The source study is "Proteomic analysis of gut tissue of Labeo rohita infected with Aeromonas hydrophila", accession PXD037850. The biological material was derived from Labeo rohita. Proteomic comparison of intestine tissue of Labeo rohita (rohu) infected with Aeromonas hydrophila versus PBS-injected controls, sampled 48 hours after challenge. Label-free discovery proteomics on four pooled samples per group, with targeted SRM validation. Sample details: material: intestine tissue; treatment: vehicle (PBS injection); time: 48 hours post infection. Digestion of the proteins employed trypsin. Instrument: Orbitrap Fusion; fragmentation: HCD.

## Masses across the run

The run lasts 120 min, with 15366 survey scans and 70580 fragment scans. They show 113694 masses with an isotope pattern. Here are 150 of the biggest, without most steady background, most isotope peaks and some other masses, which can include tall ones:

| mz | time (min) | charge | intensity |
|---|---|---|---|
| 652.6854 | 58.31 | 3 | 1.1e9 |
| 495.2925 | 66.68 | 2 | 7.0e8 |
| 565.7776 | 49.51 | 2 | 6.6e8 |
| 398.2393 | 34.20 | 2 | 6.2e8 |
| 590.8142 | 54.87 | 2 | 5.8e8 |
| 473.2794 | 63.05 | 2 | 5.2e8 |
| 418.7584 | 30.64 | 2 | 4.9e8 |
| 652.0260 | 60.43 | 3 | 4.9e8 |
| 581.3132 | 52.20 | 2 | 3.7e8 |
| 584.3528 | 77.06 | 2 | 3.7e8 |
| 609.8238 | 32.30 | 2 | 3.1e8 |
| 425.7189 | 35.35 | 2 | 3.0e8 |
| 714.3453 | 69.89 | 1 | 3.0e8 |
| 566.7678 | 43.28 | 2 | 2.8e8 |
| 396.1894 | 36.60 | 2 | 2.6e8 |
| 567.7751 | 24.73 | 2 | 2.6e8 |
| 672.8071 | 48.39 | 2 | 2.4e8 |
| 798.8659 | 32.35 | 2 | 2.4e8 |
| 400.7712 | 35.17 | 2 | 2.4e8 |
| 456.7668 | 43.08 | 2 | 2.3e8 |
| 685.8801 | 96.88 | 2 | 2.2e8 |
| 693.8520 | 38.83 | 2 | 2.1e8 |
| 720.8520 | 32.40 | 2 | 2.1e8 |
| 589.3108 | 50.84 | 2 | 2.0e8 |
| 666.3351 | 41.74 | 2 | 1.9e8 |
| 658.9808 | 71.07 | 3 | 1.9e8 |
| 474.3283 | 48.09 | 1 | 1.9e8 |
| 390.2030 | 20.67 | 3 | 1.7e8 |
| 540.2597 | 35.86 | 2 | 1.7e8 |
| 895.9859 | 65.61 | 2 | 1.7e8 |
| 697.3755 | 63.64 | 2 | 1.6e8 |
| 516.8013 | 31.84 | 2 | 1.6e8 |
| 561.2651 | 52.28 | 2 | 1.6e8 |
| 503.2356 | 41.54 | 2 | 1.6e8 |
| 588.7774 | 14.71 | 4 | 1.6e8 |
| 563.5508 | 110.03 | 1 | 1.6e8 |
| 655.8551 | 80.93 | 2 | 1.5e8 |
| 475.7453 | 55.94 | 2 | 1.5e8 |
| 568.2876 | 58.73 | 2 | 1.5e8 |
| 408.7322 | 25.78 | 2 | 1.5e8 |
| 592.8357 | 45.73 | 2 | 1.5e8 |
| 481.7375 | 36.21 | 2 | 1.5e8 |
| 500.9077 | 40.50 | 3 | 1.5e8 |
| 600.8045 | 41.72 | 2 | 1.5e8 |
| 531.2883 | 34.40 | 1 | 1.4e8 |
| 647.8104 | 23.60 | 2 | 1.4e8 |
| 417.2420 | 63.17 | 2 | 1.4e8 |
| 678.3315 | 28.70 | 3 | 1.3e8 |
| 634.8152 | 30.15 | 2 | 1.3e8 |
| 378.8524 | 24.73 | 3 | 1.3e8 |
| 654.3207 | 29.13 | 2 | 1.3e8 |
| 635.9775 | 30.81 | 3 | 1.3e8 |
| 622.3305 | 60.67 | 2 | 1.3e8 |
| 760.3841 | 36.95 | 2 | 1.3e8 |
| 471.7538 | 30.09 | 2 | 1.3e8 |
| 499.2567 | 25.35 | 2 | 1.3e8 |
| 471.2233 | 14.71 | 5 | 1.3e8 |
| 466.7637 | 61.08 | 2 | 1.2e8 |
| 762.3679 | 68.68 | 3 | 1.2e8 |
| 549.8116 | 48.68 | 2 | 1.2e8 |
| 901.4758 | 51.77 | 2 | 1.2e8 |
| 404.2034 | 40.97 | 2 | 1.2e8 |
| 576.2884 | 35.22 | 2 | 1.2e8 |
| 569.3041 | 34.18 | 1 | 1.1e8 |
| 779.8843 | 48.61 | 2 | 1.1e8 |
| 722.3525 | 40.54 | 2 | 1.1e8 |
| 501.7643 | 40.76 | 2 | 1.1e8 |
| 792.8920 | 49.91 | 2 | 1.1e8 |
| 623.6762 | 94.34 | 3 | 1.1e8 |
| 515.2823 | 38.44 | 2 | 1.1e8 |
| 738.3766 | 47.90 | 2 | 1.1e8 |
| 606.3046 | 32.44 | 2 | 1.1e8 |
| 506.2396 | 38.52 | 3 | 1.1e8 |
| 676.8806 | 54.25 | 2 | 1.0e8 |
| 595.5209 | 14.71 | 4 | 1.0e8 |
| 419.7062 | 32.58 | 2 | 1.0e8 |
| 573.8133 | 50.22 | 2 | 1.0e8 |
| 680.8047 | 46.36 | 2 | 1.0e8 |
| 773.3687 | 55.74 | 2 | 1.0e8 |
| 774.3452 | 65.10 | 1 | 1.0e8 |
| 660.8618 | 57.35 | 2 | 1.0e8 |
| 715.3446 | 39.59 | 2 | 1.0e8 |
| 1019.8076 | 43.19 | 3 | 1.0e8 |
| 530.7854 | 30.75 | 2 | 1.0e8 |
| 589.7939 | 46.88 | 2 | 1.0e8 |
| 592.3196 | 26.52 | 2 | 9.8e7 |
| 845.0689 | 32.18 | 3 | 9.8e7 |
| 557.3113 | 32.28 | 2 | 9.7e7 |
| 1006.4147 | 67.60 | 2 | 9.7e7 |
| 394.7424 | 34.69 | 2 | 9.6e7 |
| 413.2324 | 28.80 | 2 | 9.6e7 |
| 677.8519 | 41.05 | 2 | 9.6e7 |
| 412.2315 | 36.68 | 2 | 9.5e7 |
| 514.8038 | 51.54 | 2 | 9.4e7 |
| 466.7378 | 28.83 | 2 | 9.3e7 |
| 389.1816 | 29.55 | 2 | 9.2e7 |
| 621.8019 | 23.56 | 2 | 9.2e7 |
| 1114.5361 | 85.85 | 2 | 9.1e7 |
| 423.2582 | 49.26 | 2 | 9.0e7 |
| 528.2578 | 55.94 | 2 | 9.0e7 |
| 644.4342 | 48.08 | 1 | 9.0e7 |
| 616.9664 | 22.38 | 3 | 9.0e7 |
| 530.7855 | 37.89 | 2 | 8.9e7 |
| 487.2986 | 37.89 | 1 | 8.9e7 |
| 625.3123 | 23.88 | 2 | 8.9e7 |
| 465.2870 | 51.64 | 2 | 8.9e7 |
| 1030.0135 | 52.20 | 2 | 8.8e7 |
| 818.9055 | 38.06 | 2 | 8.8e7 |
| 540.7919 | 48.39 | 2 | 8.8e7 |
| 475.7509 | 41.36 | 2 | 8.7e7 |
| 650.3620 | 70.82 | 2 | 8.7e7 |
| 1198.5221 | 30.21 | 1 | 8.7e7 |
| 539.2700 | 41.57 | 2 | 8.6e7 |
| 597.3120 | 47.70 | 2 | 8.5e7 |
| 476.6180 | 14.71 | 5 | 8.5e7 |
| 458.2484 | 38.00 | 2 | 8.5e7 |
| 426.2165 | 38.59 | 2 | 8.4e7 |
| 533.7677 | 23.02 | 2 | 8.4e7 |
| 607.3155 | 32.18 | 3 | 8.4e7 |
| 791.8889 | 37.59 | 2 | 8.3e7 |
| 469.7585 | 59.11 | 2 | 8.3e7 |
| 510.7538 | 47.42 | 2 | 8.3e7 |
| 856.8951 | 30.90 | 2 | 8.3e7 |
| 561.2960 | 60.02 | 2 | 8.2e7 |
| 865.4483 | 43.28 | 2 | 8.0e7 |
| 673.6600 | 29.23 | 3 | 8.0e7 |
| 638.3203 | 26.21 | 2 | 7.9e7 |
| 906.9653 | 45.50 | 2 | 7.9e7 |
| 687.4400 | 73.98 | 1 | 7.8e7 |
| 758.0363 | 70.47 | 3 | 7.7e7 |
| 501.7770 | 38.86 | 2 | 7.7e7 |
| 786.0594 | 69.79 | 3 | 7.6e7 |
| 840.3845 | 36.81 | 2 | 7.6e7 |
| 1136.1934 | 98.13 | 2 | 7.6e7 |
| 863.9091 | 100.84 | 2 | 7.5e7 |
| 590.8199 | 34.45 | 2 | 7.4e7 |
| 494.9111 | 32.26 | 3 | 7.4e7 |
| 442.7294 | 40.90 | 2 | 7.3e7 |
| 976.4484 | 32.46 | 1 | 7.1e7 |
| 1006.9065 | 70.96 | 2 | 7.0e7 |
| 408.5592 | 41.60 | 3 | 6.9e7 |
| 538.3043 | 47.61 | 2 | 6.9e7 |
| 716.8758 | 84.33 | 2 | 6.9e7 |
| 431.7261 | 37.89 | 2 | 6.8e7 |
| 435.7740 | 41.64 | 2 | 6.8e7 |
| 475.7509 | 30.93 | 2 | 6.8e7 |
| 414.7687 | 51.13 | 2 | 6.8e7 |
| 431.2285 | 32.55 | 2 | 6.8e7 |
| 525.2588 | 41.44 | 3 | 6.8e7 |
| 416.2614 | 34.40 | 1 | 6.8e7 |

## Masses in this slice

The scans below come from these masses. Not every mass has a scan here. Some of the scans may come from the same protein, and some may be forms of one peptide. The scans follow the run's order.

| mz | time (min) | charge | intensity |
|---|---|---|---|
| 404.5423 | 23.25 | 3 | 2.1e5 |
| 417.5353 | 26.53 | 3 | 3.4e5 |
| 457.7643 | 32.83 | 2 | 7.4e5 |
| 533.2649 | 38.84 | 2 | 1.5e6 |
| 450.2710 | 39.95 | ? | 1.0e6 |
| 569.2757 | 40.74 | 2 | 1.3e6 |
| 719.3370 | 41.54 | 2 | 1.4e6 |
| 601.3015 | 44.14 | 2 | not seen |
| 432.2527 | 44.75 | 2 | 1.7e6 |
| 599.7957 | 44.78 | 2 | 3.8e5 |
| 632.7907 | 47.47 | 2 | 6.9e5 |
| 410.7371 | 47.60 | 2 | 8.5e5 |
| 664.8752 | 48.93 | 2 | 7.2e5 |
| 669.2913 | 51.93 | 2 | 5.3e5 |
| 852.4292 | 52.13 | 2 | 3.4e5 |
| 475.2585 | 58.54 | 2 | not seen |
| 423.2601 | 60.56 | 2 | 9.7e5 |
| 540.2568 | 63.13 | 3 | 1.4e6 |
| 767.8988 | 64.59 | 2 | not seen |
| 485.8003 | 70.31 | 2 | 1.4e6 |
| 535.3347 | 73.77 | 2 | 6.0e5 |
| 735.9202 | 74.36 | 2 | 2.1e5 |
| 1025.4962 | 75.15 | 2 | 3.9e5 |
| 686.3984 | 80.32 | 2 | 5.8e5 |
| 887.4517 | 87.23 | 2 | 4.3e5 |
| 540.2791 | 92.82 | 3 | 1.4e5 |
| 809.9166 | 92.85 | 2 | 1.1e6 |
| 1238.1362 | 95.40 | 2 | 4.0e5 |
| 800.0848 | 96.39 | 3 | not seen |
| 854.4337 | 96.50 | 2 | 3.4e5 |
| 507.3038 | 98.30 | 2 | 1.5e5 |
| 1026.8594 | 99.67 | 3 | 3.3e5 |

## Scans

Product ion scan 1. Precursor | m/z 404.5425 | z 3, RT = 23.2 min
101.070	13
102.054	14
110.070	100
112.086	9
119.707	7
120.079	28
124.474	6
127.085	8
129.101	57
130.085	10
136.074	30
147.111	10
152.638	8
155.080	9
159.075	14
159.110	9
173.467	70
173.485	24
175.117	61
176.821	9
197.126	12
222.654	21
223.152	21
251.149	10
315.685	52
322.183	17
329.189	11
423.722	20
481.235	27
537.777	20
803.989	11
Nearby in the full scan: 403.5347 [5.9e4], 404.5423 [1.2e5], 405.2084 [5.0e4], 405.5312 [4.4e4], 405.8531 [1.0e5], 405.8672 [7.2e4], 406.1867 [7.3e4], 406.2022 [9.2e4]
Labelled peaks: 175.117: y1, 222.654: y3^2+, 315.685: y5^2+, 423.722: y7^2+, 481.235: y8^2+, 537.777: y9^2+, 251.149: b2, 223.152: a2, 102.054: imm(E), 110.070: imm(H), 112.086: imm(R-17)
Proposed sequence: HLDTDGELRR
Posterior probability: 0.99

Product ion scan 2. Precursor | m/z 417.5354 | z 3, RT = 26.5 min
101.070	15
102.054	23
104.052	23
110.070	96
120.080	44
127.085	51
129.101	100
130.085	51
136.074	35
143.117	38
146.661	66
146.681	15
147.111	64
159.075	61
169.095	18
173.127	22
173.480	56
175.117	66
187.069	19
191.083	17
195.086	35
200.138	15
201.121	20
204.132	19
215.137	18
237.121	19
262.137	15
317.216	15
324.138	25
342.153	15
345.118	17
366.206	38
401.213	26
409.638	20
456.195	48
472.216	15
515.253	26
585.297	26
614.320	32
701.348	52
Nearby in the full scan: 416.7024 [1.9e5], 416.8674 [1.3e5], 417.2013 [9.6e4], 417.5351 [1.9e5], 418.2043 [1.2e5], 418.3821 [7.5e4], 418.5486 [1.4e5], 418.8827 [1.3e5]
Labelled peaks: 147.111: y1, 317.216: y3, 195.086: b2, 342.153: b3, 456.195: b4, 129.101: y1-18, 130.085: y1-17, 102.054: imm(E), 110.070: imm(H), 120.080: imm(F)
Proposed sequence: HGFNPDEHGLK
Posterior probability: 0.90

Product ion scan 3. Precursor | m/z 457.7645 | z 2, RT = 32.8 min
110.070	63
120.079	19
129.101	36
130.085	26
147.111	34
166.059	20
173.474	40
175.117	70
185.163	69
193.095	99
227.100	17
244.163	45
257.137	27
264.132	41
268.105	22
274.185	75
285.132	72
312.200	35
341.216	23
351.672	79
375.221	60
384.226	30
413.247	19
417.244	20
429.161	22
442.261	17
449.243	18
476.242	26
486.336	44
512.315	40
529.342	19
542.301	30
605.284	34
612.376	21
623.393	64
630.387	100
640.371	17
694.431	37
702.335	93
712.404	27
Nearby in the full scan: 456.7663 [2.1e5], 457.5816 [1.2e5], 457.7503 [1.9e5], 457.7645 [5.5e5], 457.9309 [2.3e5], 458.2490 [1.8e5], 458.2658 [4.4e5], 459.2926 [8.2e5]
Labelled peaks: 175.117: y1, 529.342: y4, 630.387: y5, 384.226: y6^2+, 285.132: b2, 512.315: y4-17, 612.376: y5-18, 375.221: y6-18^2+, 257.137: a2, 449.243: precursor-17^2+, 110.070: imm(H), 120.079: imm(F)
Proposed sequence: FHTQILR
Posterior probability: 0.99

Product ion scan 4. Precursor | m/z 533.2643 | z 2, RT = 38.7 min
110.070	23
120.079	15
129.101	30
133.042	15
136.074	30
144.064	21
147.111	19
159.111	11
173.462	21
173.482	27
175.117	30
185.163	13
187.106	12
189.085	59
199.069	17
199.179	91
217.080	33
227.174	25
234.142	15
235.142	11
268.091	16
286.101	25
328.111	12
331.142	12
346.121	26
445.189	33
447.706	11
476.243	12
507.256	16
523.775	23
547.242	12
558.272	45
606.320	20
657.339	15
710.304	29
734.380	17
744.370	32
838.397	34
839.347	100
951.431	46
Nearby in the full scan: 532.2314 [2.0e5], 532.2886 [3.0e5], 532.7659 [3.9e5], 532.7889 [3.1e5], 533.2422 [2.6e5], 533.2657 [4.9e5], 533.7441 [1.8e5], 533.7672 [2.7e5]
Labelled peaks: 175.117: y1, 547.242: y4, 710.304: y5, 839.347: y6, 227.174: b2, 199.179: a2, 136.074: imm(Y)
Proposed sequence: LIEYDQER
Posterior probability: 0.95
Likely also present: LGC(cam)QVC(cam)LSK (2+, m/z 532.77): 147.111: y1, 234.142: y2, 331.142: b3, 507.256: y4, 606.320: y5, 734.380: y6, 951.431: y8

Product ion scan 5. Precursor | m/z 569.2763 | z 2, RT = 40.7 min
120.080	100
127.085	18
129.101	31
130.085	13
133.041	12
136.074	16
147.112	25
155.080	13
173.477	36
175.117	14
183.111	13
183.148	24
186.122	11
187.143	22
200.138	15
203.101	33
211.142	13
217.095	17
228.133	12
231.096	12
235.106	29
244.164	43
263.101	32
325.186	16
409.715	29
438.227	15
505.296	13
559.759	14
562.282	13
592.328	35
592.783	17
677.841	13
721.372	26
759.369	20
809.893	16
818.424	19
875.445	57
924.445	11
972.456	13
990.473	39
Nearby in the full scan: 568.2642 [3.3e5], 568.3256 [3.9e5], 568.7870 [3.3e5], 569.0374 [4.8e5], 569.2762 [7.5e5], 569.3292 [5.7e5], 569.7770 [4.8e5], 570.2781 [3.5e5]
Labelled peaks: 147.112: y1, 505.296: y5, 592.328: y6, 721.372: y7, 818.424: y8, 409.715: y8^2+, 875.445: y9, 438.227: y9^2+, 990.473: y10, 263.101: b2, 129.101: y1-18, 130.085: y1-17, 972.456: y10-18, 235.106: a2, 127.085: int GP-28, 155.080: int GP, 120.080: imm(F)
Proposed sequence: FDGPESSSALK
Posterior probability: 0.99

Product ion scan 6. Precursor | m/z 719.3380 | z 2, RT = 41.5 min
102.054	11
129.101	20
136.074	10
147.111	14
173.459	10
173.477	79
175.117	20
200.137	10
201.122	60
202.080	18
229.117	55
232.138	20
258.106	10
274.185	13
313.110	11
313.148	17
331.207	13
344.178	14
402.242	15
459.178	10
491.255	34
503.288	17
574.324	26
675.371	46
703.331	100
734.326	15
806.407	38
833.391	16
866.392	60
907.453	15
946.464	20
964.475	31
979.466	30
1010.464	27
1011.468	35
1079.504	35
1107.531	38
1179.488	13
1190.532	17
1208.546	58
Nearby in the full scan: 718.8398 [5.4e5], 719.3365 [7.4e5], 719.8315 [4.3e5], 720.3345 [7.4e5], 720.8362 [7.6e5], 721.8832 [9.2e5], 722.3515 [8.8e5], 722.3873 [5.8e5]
Labelled peaks: 175.117: y1, 232.138: y2, 491.255: y5, 703.331: y7, 866.392: y8, 979.466: y9, 1107.531: y11, 202.080: b2, 459.178: b5, 313.110: b3-18, 258.106: int EGA, 102.054: imm(E), 136.074: imm(Y)
Proposed sequence: NSEGALYPDGTTGR
Posterior probability: 0.90
Likely also present: VEEDGTMTATAVGR (2+, m/z 718.84): 229.117: b2, 331.207: y3, 402.242: y4, 503.288: y5, 574.324: y6, 675.371: y7, 806.407: y8, 907.453: y9, 964.475: y10, 1079.504: y11, 1208.546: y12

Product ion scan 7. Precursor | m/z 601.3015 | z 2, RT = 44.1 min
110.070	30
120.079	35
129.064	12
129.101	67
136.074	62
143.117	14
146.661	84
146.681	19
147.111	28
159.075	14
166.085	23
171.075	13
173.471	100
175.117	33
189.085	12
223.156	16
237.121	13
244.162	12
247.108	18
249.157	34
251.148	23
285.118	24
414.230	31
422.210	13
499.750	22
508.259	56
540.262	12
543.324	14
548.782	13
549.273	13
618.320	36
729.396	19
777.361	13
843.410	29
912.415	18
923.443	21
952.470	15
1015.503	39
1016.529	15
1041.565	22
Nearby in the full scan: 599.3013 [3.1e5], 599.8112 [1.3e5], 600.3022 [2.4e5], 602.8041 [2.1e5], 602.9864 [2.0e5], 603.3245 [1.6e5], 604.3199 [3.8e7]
Labelled peaks: no assignments
Proposed sequence: unidentified

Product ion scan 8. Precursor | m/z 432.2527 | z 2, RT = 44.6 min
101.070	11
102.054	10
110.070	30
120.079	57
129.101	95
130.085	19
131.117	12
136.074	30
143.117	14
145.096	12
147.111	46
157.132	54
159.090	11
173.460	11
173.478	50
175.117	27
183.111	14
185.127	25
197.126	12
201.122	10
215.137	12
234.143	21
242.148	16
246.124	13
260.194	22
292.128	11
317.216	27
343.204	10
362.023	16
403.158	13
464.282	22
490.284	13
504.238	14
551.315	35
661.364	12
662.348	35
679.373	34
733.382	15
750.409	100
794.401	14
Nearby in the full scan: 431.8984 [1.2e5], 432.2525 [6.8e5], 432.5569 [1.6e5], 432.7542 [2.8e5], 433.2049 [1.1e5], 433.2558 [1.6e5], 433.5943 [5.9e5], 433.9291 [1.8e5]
Labelled peaks: 147.111: y1, 260.194: y2, 317.216: y3, 464.282: y4, 551.315: y5, 679.373: y6, 750.409: y7, 185.127: b2, 129.101: y1-18, 130.085: y1-17, 661.364: y6-18, 662.348: y6-17, 733.382: y7-17, 157.132: a2, 292.128: int SFG, 101.070: imm(Q), 120.079: imm(F)
Proposed sequence: IAQSFGLK
Posterior probability: 0.99

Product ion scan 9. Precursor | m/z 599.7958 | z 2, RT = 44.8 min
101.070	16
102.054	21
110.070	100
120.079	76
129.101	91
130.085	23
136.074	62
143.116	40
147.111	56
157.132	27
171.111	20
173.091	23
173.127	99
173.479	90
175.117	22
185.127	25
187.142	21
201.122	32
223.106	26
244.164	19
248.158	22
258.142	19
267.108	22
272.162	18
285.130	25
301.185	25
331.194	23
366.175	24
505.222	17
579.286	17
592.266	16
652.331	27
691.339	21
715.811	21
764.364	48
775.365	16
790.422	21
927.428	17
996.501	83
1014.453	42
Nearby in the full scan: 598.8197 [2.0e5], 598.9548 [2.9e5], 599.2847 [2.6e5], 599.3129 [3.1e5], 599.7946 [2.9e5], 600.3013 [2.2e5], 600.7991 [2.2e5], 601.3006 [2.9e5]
Labelled peaks: 175.117: y1, 579.286: y4, 764.364: y6, 927.428: y7, 1014.453: y8, 185.127: b2, 272.162: b3, 157.132: a2, 244.164: a3, 101.070: imm(Q), 102.054: imm(E), 120.079: imm(F), 136.074: imm(Y)
Proposed sequence: LASYGQFQER
Posterior probability: 0.99

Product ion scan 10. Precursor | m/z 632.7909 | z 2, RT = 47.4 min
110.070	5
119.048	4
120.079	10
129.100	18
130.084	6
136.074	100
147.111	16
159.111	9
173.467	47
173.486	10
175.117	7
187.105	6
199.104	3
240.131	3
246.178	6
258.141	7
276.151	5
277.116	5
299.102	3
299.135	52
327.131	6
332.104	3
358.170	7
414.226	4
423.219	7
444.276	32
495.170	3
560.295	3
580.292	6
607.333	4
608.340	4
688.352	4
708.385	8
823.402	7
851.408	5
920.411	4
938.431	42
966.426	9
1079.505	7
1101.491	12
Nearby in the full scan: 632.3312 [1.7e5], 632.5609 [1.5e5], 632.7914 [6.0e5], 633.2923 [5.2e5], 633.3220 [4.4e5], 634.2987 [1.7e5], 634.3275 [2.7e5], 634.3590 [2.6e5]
Labelled peaks: 147.111: y1, 246.178: y2, 444.276: y4, 607.333: y5, 708.385: y6, 823.402: y7, 938.431: y8, 1101.491: y9, 327.131: b2, 129.100: y1-18, 130.084: y1-17, 920.411: y8-18, 299.135: a2, 199.104: int PT, 332.104: int DDT, 136.074: imm(Y)
Proposed sequence: YYDDTYPTVK
Posterior probability: 0.99

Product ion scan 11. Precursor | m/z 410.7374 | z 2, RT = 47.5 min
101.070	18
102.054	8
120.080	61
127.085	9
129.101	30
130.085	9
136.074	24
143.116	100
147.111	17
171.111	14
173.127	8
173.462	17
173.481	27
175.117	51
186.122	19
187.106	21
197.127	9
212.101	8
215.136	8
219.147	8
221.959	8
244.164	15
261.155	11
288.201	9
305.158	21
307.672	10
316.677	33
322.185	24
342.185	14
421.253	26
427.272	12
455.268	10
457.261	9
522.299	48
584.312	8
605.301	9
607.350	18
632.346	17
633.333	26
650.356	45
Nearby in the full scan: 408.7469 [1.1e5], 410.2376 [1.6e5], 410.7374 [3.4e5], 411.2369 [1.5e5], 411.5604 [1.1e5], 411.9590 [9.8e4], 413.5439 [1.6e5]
Labelled peaks: 175.117: y1, 322.185: y2, 421.253: y3, 522.299: y4, 650.356: y5, 171.111: b2, 305.158: y2-17, 632.346: y5-18, 633.333: y5-17, 316.677: y5-18^2+, 143.116: a2, 101.070: imm(Q), 120.080: imm(F)
Proposed sequence: GLQTVFR
Posterior probability: 0.98

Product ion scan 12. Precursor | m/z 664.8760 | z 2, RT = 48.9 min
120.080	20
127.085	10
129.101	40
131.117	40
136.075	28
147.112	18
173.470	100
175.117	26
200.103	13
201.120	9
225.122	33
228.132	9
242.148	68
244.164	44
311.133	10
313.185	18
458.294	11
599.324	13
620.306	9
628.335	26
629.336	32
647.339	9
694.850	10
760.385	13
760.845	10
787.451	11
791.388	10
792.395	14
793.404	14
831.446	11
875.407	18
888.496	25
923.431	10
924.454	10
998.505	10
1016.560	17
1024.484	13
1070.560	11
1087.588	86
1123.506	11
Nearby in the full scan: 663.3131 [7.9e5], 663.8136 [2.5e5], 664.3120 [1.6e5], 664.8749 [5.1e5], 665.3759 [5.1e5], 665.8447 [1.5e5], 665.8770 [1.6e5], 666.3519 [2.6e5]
Labelled peaks: 147.112: y1, 244.164: y2, 458.294: y4, 787.451: y7, 888.496: y8, 1016.560: y9, 1087.588: y10, 242.148: b2, 313.185: b3, 129.101: y1-18, 1070.560: y10-17, 599.324: y11-18^2+, 225.122: b2-17
Proposed sequence: IQAQTTEVTLPK
Posterior probability: 0.99

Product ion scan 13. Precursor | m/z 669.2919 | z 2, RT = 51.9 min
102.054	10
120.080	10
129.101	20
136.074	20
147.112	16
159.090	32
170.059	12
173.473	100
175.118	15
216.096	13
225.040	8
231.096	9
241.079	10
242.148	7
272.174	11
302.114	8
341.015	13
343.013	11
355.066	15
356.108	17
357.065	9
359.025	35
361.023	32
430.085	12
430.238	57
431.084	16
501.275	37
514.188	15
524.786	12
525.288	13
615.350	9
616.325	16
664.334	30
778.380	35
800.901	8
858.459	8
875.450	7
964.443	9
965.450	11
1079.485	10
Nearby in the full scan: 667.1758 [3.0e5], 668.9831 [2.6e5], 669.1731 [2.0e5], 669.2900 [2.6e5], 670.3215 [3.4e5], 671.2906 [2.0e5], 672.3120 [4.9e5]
Labelled peaks: 175.118: y1, 430.238: y4, 501.275: y5, 664.334: y6, 778.380: y7, 1079.485: y9, 241.079: b2-18, 356.108: b3-18, 102.054: a1, 231.096: a2, 136.074: imm(Y), 159.090: imm(W)
Proposed sequence: EEDWNYAPTGR
Posterior probability: 0.99

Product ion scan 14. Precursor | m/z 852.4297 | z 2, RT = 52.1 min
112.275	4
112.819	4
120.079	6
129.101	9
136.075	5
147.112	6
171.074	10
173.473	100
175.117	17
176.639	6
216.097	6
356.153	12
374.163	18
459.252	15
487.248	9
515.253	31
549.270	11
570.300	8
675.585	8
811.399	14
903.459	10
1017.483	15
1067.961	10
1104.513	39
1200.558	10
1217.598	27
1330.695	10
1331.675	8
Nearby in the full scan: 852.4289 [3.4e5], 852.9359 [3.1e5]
Labelled peaks: 175.117: y1, 515.253: y4, 903.459: y8, 1017.483: y9, 1104.513: y10, 1217.598: y11, 1330.695: y12, 374.163: b4, 487.248: b5, 1200.558: y11-17, 356.153: b4-18, 459.252: a5, 216.097: int SQ
Proposed sequence: TGSQILSNSSLTPQDR
Posterior probability: 0.90

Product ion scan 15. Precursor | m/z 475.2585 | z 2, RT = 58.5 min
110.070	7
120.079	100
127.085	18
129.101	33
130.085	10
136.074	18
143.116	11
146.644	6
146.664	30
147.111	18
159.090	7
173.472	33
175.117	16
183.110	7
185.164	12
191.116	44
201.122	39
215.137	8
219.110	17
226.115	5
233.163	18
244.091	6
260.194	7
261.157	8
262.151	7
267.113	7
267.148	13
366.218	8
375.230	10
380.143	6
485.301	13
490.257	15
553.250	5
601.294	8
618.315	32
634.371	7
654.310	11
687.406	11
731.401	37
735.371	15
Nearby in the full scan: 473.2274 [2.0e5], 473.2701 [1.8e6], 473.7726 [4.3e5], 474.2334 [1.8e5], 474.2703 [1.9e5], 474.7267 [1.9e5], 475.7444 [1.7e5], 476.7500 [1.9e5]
Labelled peaks: 175.117: y1, 262.151: y2, 375.230: y3, 490.257: y4, 618.315: y5, 731.401: y6, 219.110: b2, 601.294: y5-17, 191.116: a2, 183.110: int LS-18, 201.122: int LS, 233.163: int FL-28, 244.091: int QD, 261.157: int FL, 120.079: imm(F)
Proposed sequence: AFLQDLSR
Posterior probability: 0.99

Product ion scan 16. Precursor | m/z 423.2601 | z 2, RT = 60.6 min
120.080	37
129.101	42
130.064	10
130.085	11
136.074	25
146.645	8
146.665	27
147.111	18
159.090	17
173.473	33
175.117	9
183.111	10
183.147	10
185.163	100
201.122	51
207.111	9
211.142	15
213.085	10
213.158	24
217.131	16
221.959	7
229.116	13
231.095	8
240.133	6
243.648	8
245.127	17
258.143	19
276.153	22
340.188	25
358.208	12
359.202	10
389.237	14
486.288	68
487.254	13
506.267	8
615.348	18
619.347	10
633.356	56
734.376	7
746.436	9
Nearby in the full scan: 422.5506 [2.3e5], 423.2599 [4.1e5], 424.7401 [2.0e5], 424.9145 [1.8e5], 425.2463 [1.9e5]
Labelled peaks: 147.111: y1, 276.153: y2, 389.237: y3, 486.288: y4, 243.648: y4^2+, 633.356: y5, 746.436: y6, 213.158: b2, 129.101: y1-18, 130.085: y1-17, 258.143: y2-18, 615.348: y5-18, 185.163: a2, 183.147: int PL-28, 211.142: int PL, 217.131: int FP-28, 245.127: int FP, 358.208: int IFP, 487.254: int FPLE, 120.080: imm(F)
Proposed sequence: VIFPLEK
Posterior probability: 0.99

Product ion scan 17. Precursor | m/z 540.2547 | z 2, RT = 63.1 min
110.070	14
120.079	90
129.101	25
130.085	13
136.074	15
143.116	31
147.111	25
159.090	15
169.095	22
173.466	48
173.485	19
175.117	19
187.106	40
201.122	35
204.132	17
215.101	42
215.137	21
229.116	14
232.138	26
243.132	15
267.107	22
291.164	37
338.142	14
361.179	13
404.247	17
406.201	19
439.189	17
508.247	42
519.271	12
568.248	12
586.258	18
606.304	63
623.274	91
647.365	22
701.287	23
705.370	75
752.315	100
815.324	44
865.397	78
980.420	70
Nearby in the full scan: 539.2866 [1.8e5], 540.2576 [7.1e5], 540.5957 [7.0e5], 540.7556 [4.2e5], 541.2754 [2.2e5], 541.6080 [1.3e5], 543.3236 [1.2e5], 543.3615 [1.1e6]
Labelled peaks: 175.117: y1, 508.247: y4, 623.274: y5, 752.315: y6, 229.116: b2, 701.287: b6, 201.122: a2, 120.079: imm(F)
Proposed sequence: (ac)-SVVEDEGFR
Posterior probability: 0.90
Likely also present: HEATFDNVVSDLSGK (3+, m/z 540.26): 147.111: y1, 204.132: y2, 267.107: b2, 291.164: y3, 338.142: b3, 404.247: y4, 439.189: b4, 519.271: y5, 586.258: b5, 606.304: y6, 705.370: y7, 815.324: b7

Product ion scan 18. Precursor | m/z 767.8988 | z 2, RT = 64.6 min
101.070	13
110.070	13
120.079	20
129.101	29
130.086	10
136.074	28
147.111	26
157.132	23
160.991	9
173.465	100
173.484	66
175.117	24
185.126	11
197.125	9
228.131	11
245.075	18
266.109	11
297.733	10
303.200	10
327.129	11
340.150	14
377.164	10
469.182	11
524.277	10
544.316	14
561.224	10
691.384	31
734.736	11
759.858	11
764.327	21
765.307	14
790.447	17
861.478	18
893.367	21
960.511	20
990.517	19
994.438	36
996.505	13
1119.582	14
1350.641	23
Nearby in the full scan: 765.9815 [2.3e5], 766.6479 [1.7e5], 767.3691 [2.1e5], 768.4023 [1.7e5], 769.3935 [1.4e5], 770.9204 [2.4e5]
Labelled peaks: 175.117: y1, 544.316: y4, 691.384: y5, 790.447: y6, 861.478: y7, 990.517: y8, 1119.582: y9, 1350.641: y12, 185.126: b2, 157.132: a2, 101.070: imm(Q), 120.079: imm(F)
Proposed sequence: ALGSSEEAVFLQQR
Posterior probability: 0.99

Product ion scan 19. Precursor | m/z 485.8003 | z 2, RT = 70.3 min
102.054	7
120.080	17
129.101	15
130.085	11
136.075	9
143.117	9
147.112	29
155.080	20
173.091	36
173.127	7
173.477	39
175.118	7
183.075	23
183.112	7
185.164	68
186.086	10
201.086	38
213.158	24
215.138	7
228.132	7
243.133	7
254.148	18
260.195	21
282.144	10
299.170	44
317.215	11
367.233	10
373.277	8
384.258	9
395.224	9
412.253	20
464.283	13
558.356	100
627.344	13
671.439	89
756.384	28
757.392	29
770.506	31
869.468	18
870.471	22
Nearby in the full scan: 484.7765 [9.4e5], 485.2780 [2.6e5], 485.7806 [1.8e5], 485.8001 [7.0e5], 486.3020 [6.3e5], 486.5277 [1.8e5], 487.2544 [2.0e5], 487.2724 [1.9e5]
Labelled peaks: 147.112: y1, 260.195: y2, 373.277: y3, 558.356: y5, 671.439: y6, 770.506: y7, 201.086: b2, 129.101: y1-18, 130.085: y1-17, 183.075: b2-18, 282.144: b3-18, 395.224: b4-18, 102.054: a1, 173.091: a2, 186.086: int AN, 228.132: int NL, 299.170: int LAN, 412.253: int LANL
Proposed sequence: EAVLANLLK
Posterior probability: 0.99
Likely also present: VLEYFGLK (2+, m/z 484.78): 213.158: b2, 317.215: y3, 464.283: y4, 627.344: y5, 756.384: y6, 869.468: y7

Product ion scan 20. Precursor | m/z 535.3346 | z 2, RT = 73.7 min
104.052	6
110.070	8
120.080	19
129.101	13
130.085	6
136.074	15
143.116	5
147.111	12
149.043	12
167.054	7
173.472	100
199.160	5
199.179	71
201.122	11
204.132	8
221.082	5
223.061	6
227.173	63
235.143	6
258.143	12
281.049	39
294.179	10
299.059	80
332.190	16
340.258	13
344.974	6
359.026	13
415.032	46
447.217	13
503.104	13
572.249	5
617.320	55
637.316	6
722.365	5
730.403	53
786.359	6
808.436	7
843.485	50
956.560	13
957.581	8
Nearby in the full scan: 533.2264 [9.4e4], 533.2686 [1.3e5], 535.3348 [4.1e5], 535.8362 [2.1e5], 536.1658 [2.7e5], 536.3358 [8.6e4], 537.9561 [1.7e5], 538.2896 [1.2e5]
Labelled peaks: 147.111: y1, 204.132: y2, 332.190: y4, 447.217: y5, 617.320: y7, 730.403: y8, 843.485: y9, 956.560: y10, 227.173: b2, 340.258: b3, 129.101: y1-18, 130.085: y1-17, 258.143: y3-17, 199.179: a2
Proposed sequence: ILILGLDGAGK
Posterior probability: 0.95

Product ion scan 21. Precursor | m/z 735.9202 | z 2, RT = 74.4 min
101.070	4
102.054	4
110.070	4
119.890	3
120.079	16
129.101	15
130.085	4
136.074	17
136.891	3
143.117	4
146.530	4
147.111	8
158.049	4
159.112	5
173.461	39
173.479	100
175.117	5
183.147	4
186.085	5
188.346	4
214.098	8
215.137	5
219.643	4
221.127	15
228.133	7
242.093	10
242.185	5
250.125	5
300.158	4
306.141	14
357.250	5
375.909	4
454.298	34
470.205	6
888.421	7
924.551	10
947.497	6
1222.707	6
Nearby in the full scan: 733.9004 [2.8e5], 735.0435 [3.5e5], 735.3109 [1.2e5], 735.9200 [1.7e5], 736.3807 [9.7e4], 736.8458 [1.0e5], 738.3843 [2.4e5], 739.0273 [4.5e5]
Labelled peaks: 147.111: y1, 357.250: y3, 454.298: y4, 924.551: y9, 1222.707: y12, 306.141: b3, 129.101: y1-18, 130.085: y1-17, 242.185: y2-18, 221.127: a2, 101.070: imm(Q), 120.079: imm(F)
Proposed sequence: TFGLQATNALPPLK
Posterior probability: 0.90

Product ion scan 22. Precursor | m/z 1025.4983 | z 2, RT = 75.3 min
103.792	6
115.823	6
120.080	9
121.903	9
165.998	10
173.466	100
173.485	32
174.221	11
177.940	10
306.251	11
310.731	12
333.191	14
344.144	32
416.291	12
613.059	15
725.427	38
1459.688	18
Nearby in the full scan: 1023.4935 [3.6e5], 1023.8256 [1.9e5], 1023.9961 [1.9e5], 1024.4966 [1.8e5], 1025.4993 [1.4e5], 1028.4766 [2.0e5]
Labelled peaks: 333.191: y2, 725.427: y6, 1459.688: y13, 344.144: b3, 120.080: imm(F)
Proposed sequence: VDEVFSSSETENPPVVWK isolated at M+1
Posterior probability: 0.60
Other possibilities: another sequence or form 0.40

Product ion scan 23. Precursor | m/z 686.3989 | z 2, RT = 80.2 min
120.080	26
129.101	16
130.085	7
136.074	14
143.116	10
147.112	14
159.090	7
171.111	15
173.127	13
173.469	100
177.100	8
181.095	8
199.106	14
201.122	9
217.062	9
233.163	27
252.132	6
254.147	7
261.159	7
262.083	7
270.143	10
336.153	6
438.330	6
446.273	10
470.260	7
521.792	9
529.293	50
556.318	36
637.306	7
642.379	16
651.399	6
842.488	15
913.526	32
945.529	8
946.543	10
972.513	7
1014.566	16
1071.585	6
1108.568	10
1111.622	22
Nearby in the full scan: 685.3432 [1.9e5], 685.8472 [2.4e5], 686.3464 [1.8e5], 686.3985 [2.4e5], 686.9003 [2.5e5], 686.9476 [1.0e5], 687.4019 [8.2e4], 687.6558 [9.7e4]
Labelled peaks: 147.112: y1, 529.293: y5, 642.379: y6, 842.488: y8, 913.526: y9, 1014.566: y10, 1111.622: y11, 556.318: y11^2+, 261.159: b2, 129.101: y1-18, 130.085: y1-17, 233.163: a2, 171.111: int PT-28, 173.127: int SL-28, 181.095: int PT-18, 199.106: int PT, 201.122: int SL, 252.132: int PTA-18, 254.147: int PGV, 270.143: int PTA, 470.260: int PTASL, 120.080: imm(F)
Proposed sequence: LFPTASLLPGVEK
Posterior probability: 0.99

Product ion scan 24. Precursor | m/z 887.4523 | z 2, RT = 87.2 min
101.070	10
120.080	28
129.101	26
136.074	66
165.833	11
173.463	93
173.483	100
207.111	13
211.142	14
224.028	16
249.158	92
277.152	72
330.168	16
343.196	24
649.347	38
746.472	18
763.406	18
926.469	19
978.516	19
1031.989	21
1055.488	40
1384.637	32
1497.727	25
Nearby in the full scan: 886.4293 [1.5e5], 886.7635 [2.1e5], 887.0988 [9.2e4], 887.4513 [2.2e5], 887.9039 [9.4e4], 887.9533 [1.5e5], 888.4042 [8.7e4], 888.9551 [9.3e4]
Labelled peaks: 649.347: y5, 763.406: y6, 926.469: y7, 1055.488: y8, 1384.637: y11, 1497.727: y12, 277.152: b2, 129.101: y1-18, 249.158: a2, 136.074: imm(Y)
Proposed sequence: YLLDTLEYNPELYK
Posterior probability: 0.90

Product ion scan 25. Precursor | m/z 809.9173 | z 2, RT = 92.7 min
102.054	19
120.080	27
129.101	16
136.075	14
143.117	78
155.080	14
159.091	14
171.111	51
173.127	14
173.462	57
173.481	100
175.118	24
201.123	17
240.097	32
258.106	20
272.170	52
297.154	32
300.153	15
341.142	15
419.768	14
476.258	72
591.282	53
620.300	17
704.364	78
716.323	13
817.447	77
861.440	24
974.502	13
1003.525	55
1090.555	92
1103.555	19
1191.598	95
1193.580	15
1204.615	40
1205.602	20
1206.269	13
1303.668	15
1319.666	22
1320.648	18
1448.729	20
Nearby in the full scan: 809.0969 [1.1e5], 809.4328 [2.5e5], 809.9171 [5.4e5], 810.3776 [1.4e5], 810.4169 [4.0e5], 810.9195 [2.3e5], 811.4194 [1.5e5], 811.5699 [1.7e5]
Labelled peaks: 175.118: y1, 272.170: y2, 476.258: y4, 591.282: y5, 704.364: y6, 817.447: y7, 1003.525: y8, 1090.555: y9, 1191.598: y10, 1319.666: y11, 1448.729: y12, 171.111: b2, 300.153: b3, 143.117: a2, 240.097: int EQ-18, 258.106: int EQ, 102.054: imm(E), 120.080: imm(F), 159.091: imm(W)
Proposed sequence: GIEQTSWLLDGFPR
Posterior probability: 0.99

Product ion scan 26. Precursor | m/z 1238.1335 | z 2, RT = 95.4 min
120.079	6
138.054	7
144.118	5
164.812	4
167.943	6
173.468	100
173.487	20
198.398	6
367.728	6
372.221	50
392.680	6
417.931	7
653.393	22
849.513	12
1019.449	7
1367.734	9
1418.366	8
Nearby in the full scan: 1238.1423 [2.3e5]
Labelled peaks: 372.221: y4, 653.393: y7, 849.513: y9, 1367.734: y13, 1019.449: b8-17, 120.079: imm(F)
Proposed sequence: QFFEEQNLAFIEEPVPAIPGAK isolated at M+1
Posterior probability: 0.55
Other possibilities: another sequence or form 0.45

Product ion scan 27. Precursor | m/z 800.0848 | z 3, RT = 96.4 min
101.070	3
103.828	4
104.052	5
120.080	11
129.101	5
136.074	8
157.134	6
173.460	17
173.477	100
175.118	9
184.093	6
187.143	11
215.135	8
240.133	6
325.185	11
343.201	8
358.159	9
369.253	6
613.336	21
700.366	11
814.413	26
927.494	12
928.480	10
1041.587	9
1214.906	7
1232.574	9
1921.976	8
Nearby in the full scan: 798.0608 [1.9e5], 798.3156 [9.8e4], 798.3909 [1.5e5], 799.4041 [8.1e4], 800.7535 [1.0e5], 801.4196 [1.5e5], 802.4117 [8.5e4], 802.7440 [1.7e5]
Labelled peaks: 175.118: y1, 613.336: y6, 700.366: y7, 814.413: y8, 927.494: y9, 928.480: y18^2+, 343.201: b4, 325.185: b4-18, 157.134: a2, 240.133: int PAA, 101.070: imm(Q), 104.052: imm(M)
Proposed sequence: ALSALSDAGQDVMVLLNSPAAAQR
Posterior probability: 0.90

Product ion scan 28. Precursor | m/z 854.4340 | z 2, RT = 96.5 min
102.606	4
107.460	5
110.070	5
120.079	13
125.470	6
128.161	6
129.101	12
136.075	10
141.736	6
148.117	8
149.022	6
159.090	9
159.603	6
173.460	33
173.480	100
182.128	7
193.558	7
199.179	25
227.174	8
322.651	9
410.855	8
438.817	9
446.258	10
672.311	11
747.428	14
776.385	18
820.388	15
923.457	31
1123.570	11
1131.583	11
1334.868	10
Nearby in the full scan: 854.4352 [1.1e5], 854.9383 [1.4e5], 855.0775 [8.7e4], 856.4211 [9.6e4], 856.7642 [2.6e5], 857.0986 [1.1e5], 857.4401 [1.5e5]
Labelled peaks: 446.258: y4, 776.385: y7, 923.457: y8, 1123.570: y10, 227.174: b2, 672.311: b6, 129.101: y1-18, 199.179: a2, 120.079: imm(F), 159.090: imm(W)
Proposed sequence: LLDDQSLFGSWLGEK
Posterior probability: 0.90

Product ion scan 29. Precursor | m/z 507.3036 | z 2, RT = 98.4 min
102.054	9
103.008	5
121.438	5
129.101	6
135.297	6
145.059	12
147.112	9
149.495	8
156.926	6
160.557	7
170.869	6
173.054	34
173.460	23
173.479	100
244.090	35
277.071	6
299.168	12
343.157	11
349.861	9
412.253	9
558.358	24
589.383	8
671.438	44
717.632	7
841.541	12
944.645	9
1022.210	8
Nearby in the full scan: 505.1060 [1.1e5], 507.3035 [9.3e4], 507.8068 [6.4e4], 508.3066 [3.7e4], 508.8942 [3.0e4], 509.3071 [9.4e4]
Relative to scan 19, this peptide measures about 43.01 Da heavier. Recurring here: that scan's y1, y5 and y6. Shifted by that mass: that scan's b2 to 244.090.
Labelled peaks: 147.112: y1, 558.358: y5, 671.438: y6, 841.541: y8, 173.054: b1, 244.090: b2, 343.157: b3, 129.101: y1-18, 145.059: a1, 299.168: int LAN, 412.253: int LANL, 102.054: imm(E)
Proposed sequence: (carb)-EAVLANLLK
Posterior probability: 0.90

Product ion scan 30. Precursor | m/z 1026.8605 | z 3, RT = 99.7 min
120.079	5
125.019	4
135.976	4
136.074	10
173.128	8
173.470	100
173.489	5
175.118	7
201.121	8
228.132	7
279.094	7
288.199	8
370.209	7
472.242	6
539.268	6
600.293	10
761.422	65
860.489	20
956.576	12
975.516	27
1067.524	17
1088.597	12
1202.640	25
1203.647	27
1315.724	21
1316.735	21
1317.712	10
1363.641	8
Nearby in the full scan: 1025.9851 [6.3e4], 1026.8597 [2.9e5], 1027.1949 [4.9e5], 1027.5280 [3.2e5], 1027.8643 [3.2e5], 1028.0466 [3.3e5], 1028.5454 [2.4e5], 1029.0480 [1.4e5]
Labelled peaks: 175.118: y1, 288.199: y2, 761.422: y6, 860.489: y7, 975.516: y8, 1088.597: y9, 1202.640: y10, 1315.724: y11, 201.121: b2, 600.293: b6, 1067.524: b11-18, 173.128: a2, 228.132: int IN, 279.094: int YD, 120.079: imm(F), 136.074: imm(Y), 1203.647: y10 isotope, 1316.735: y11 isotope
Proposed sequence: TVAQAEALDSVYDVDSVINLDVPFQTIR
Posterior probability: 0.90

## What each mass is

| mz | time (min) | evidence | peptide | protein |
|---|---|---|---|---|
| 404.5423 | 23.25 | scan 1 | HLDTDGELRR | Utrophin-like isoform X1 (A0A498LAJ2) |
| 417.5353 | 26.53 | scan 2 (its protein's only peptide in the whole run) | HGFNPDEHGLK | Tether containing UBX domain for GLUT4 (A0ABQ8M7S2) (rests on one peptide) |
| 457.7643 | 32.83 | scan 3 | FHTQILR | Ras-related protein R-Ras (A0ABQ8MTW7) |
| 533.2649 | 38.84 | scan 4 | LIEYDQER | H/ACA ribonucleoprotein complex subunit DKC1 (A0ABQ8LJZ3) |
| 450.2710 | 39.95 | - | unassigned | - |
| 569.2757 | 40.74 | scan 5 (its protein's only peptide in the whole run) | FDGPESSSALK | Canopy-1 isoform X1 (A0A498LBV3) (rests on one peptide) |
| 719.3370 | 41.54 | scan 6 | NSEGALYPDGTTGR | ferroxidase (A0A498LGH5) |
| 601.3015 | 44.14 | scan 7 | unassigned | - |
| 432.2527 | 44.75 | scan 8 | IAQSFGLK | AK3 |
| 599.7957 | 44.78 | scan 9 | LASYGQFQER | Utrophin-like isoform X1 (A0A498LAJ2) |
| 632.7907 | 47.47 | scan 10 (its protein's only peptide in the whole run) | YYDDTYPTVK | Coatomer subunit zeta (A0A498LTD9) (rests on one peptide) |
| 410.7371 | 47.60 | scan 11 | GLQTVFR | AK3 |
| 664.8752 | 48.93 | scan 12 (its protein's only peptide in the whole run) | IQAQTTEVTLPK | Plasma protease C1 inhibitor (A0ABQ8MG46) (rests on one peptide) |
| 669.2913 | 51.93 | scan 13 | EEDWNYAPTGR | ferroxidase (A0A498LGH5) |
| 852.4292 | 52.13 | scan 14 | TGSQILSNSSLTPQDR | Utrophin-like isoform X1 (A0A498LAJ2) |
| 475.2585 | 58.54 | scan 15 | AFLQDLSR | Utrophin-like isoform X1 (A0A498LAJ2) |
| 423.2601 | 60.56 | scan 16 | VIFPLEK | H/ACA ribonucleoprotein complex subunit DKC1 (A0ABQ8LJZ3) |
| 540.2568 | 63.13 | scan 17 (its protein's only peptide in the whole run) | (ac)-SVVEDEGFR | Zinc finger BED domain-containing 4-like protein (A0A498P073) (rests on one peptide) |
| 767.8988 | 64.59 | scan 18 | ALGSSEEAVFLQQR | Utrophin-like isoform X1 (A0A498LAJ2) |
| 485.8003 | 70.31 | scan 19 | EAVLANLLK | V-type proton ATPase subunit G (A0A498M939) |
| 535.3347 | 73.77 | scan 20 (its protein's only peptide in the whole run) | ILILGLDGAGK | ADP-ribosylation factor-like protein 1 (A0ABQ8MRT2) (rests on one peptide) |
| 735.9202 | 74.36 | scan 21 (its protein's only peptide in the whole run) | TFGLQATNALPPLK | COQ6 (rests on one peptide) |
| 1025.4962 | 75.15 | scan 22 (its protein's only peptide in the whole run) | VDEVFSSSETENPPVVWK isolated at M+1 (uncertain) | Plasma protease C1 inhibitor (A0ABQ8MG46), if the peptide is right (rests on one peptide) |
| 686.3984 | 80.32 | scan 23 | LFPTASLLPGVEK | Pseudouridine-5'-phosphatase (A0A498L319) |
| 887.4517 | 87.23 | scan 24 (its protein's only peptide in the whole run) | YLLDTLEYNPELYK | thiopurine S-methyltransferase (A0A498NAT0) (rests on one peptide) |
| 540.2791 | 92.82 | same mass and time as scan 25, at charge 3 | GIEQTSWLLDGFPR | AK3 |
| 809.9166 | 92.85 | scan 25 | GIEQTSWLLDGFPR | AK3 |
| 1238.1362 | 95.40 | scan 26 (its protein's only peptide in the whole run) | QFFEEQNLAFIEEPVPAIPGAK isolated at M+1 (uncertain) | thiopurine S-methyltransferase (A0A498NAT0), if the peptide is right (rests on one peptide) |
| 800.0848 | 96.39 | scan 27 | ALSALSDAGQDVMVLLNSPAAAQR | Utrophin-like isoform X1 (A0A498LAJ2) |
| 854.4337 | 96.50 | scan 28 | LLDDQSLFGSWLGEK | Utrophin-like isoform X1 (A0A498LAJ2) |
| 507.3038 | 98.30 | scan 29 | (carb)-EAVLANLLK | V-type proton ATPase subunit G (A0A498M939) |
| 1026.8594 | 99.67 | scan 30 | TVAQAEALDSVYDVDSVINLDVPFQTIR | AK3 |

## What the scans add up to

- Scans 1, 9, 14, 15, 18, 27 and 28: 7 peptides of Utrophin-like isoform X1 (ROHU_035838, A0A498LAJ2). These scans cover residues 496-510, 548-571, 646-655, 2065-2080, 2124-2133, 2406-2413 and 2557-2570 of its 3380 residues.
- Scans 4 and 16: 2 peptides of H/ACA ribonucleoprotein complex subunit DKC1 (H4Q32_018982, A0ABQ8LJZ3). These scans cover residues 301-308 and 382-388 of its 607 residues.
- Scans 6 and 13: 2 peptides of ferroxidase (ROHU_033011, A0A498LGH5). These scans cover residues 31-41 and 132-145 of its 1908 residues.
- Scans 8, 11, 25 and 30: 4 peptides of GTP:AMP phosphotransferase AK3, mitochondrial (AK3, A0ABQ8MBJ5). These scans cover residues 2-8, 26-33 and 80-121 of its 225 residues.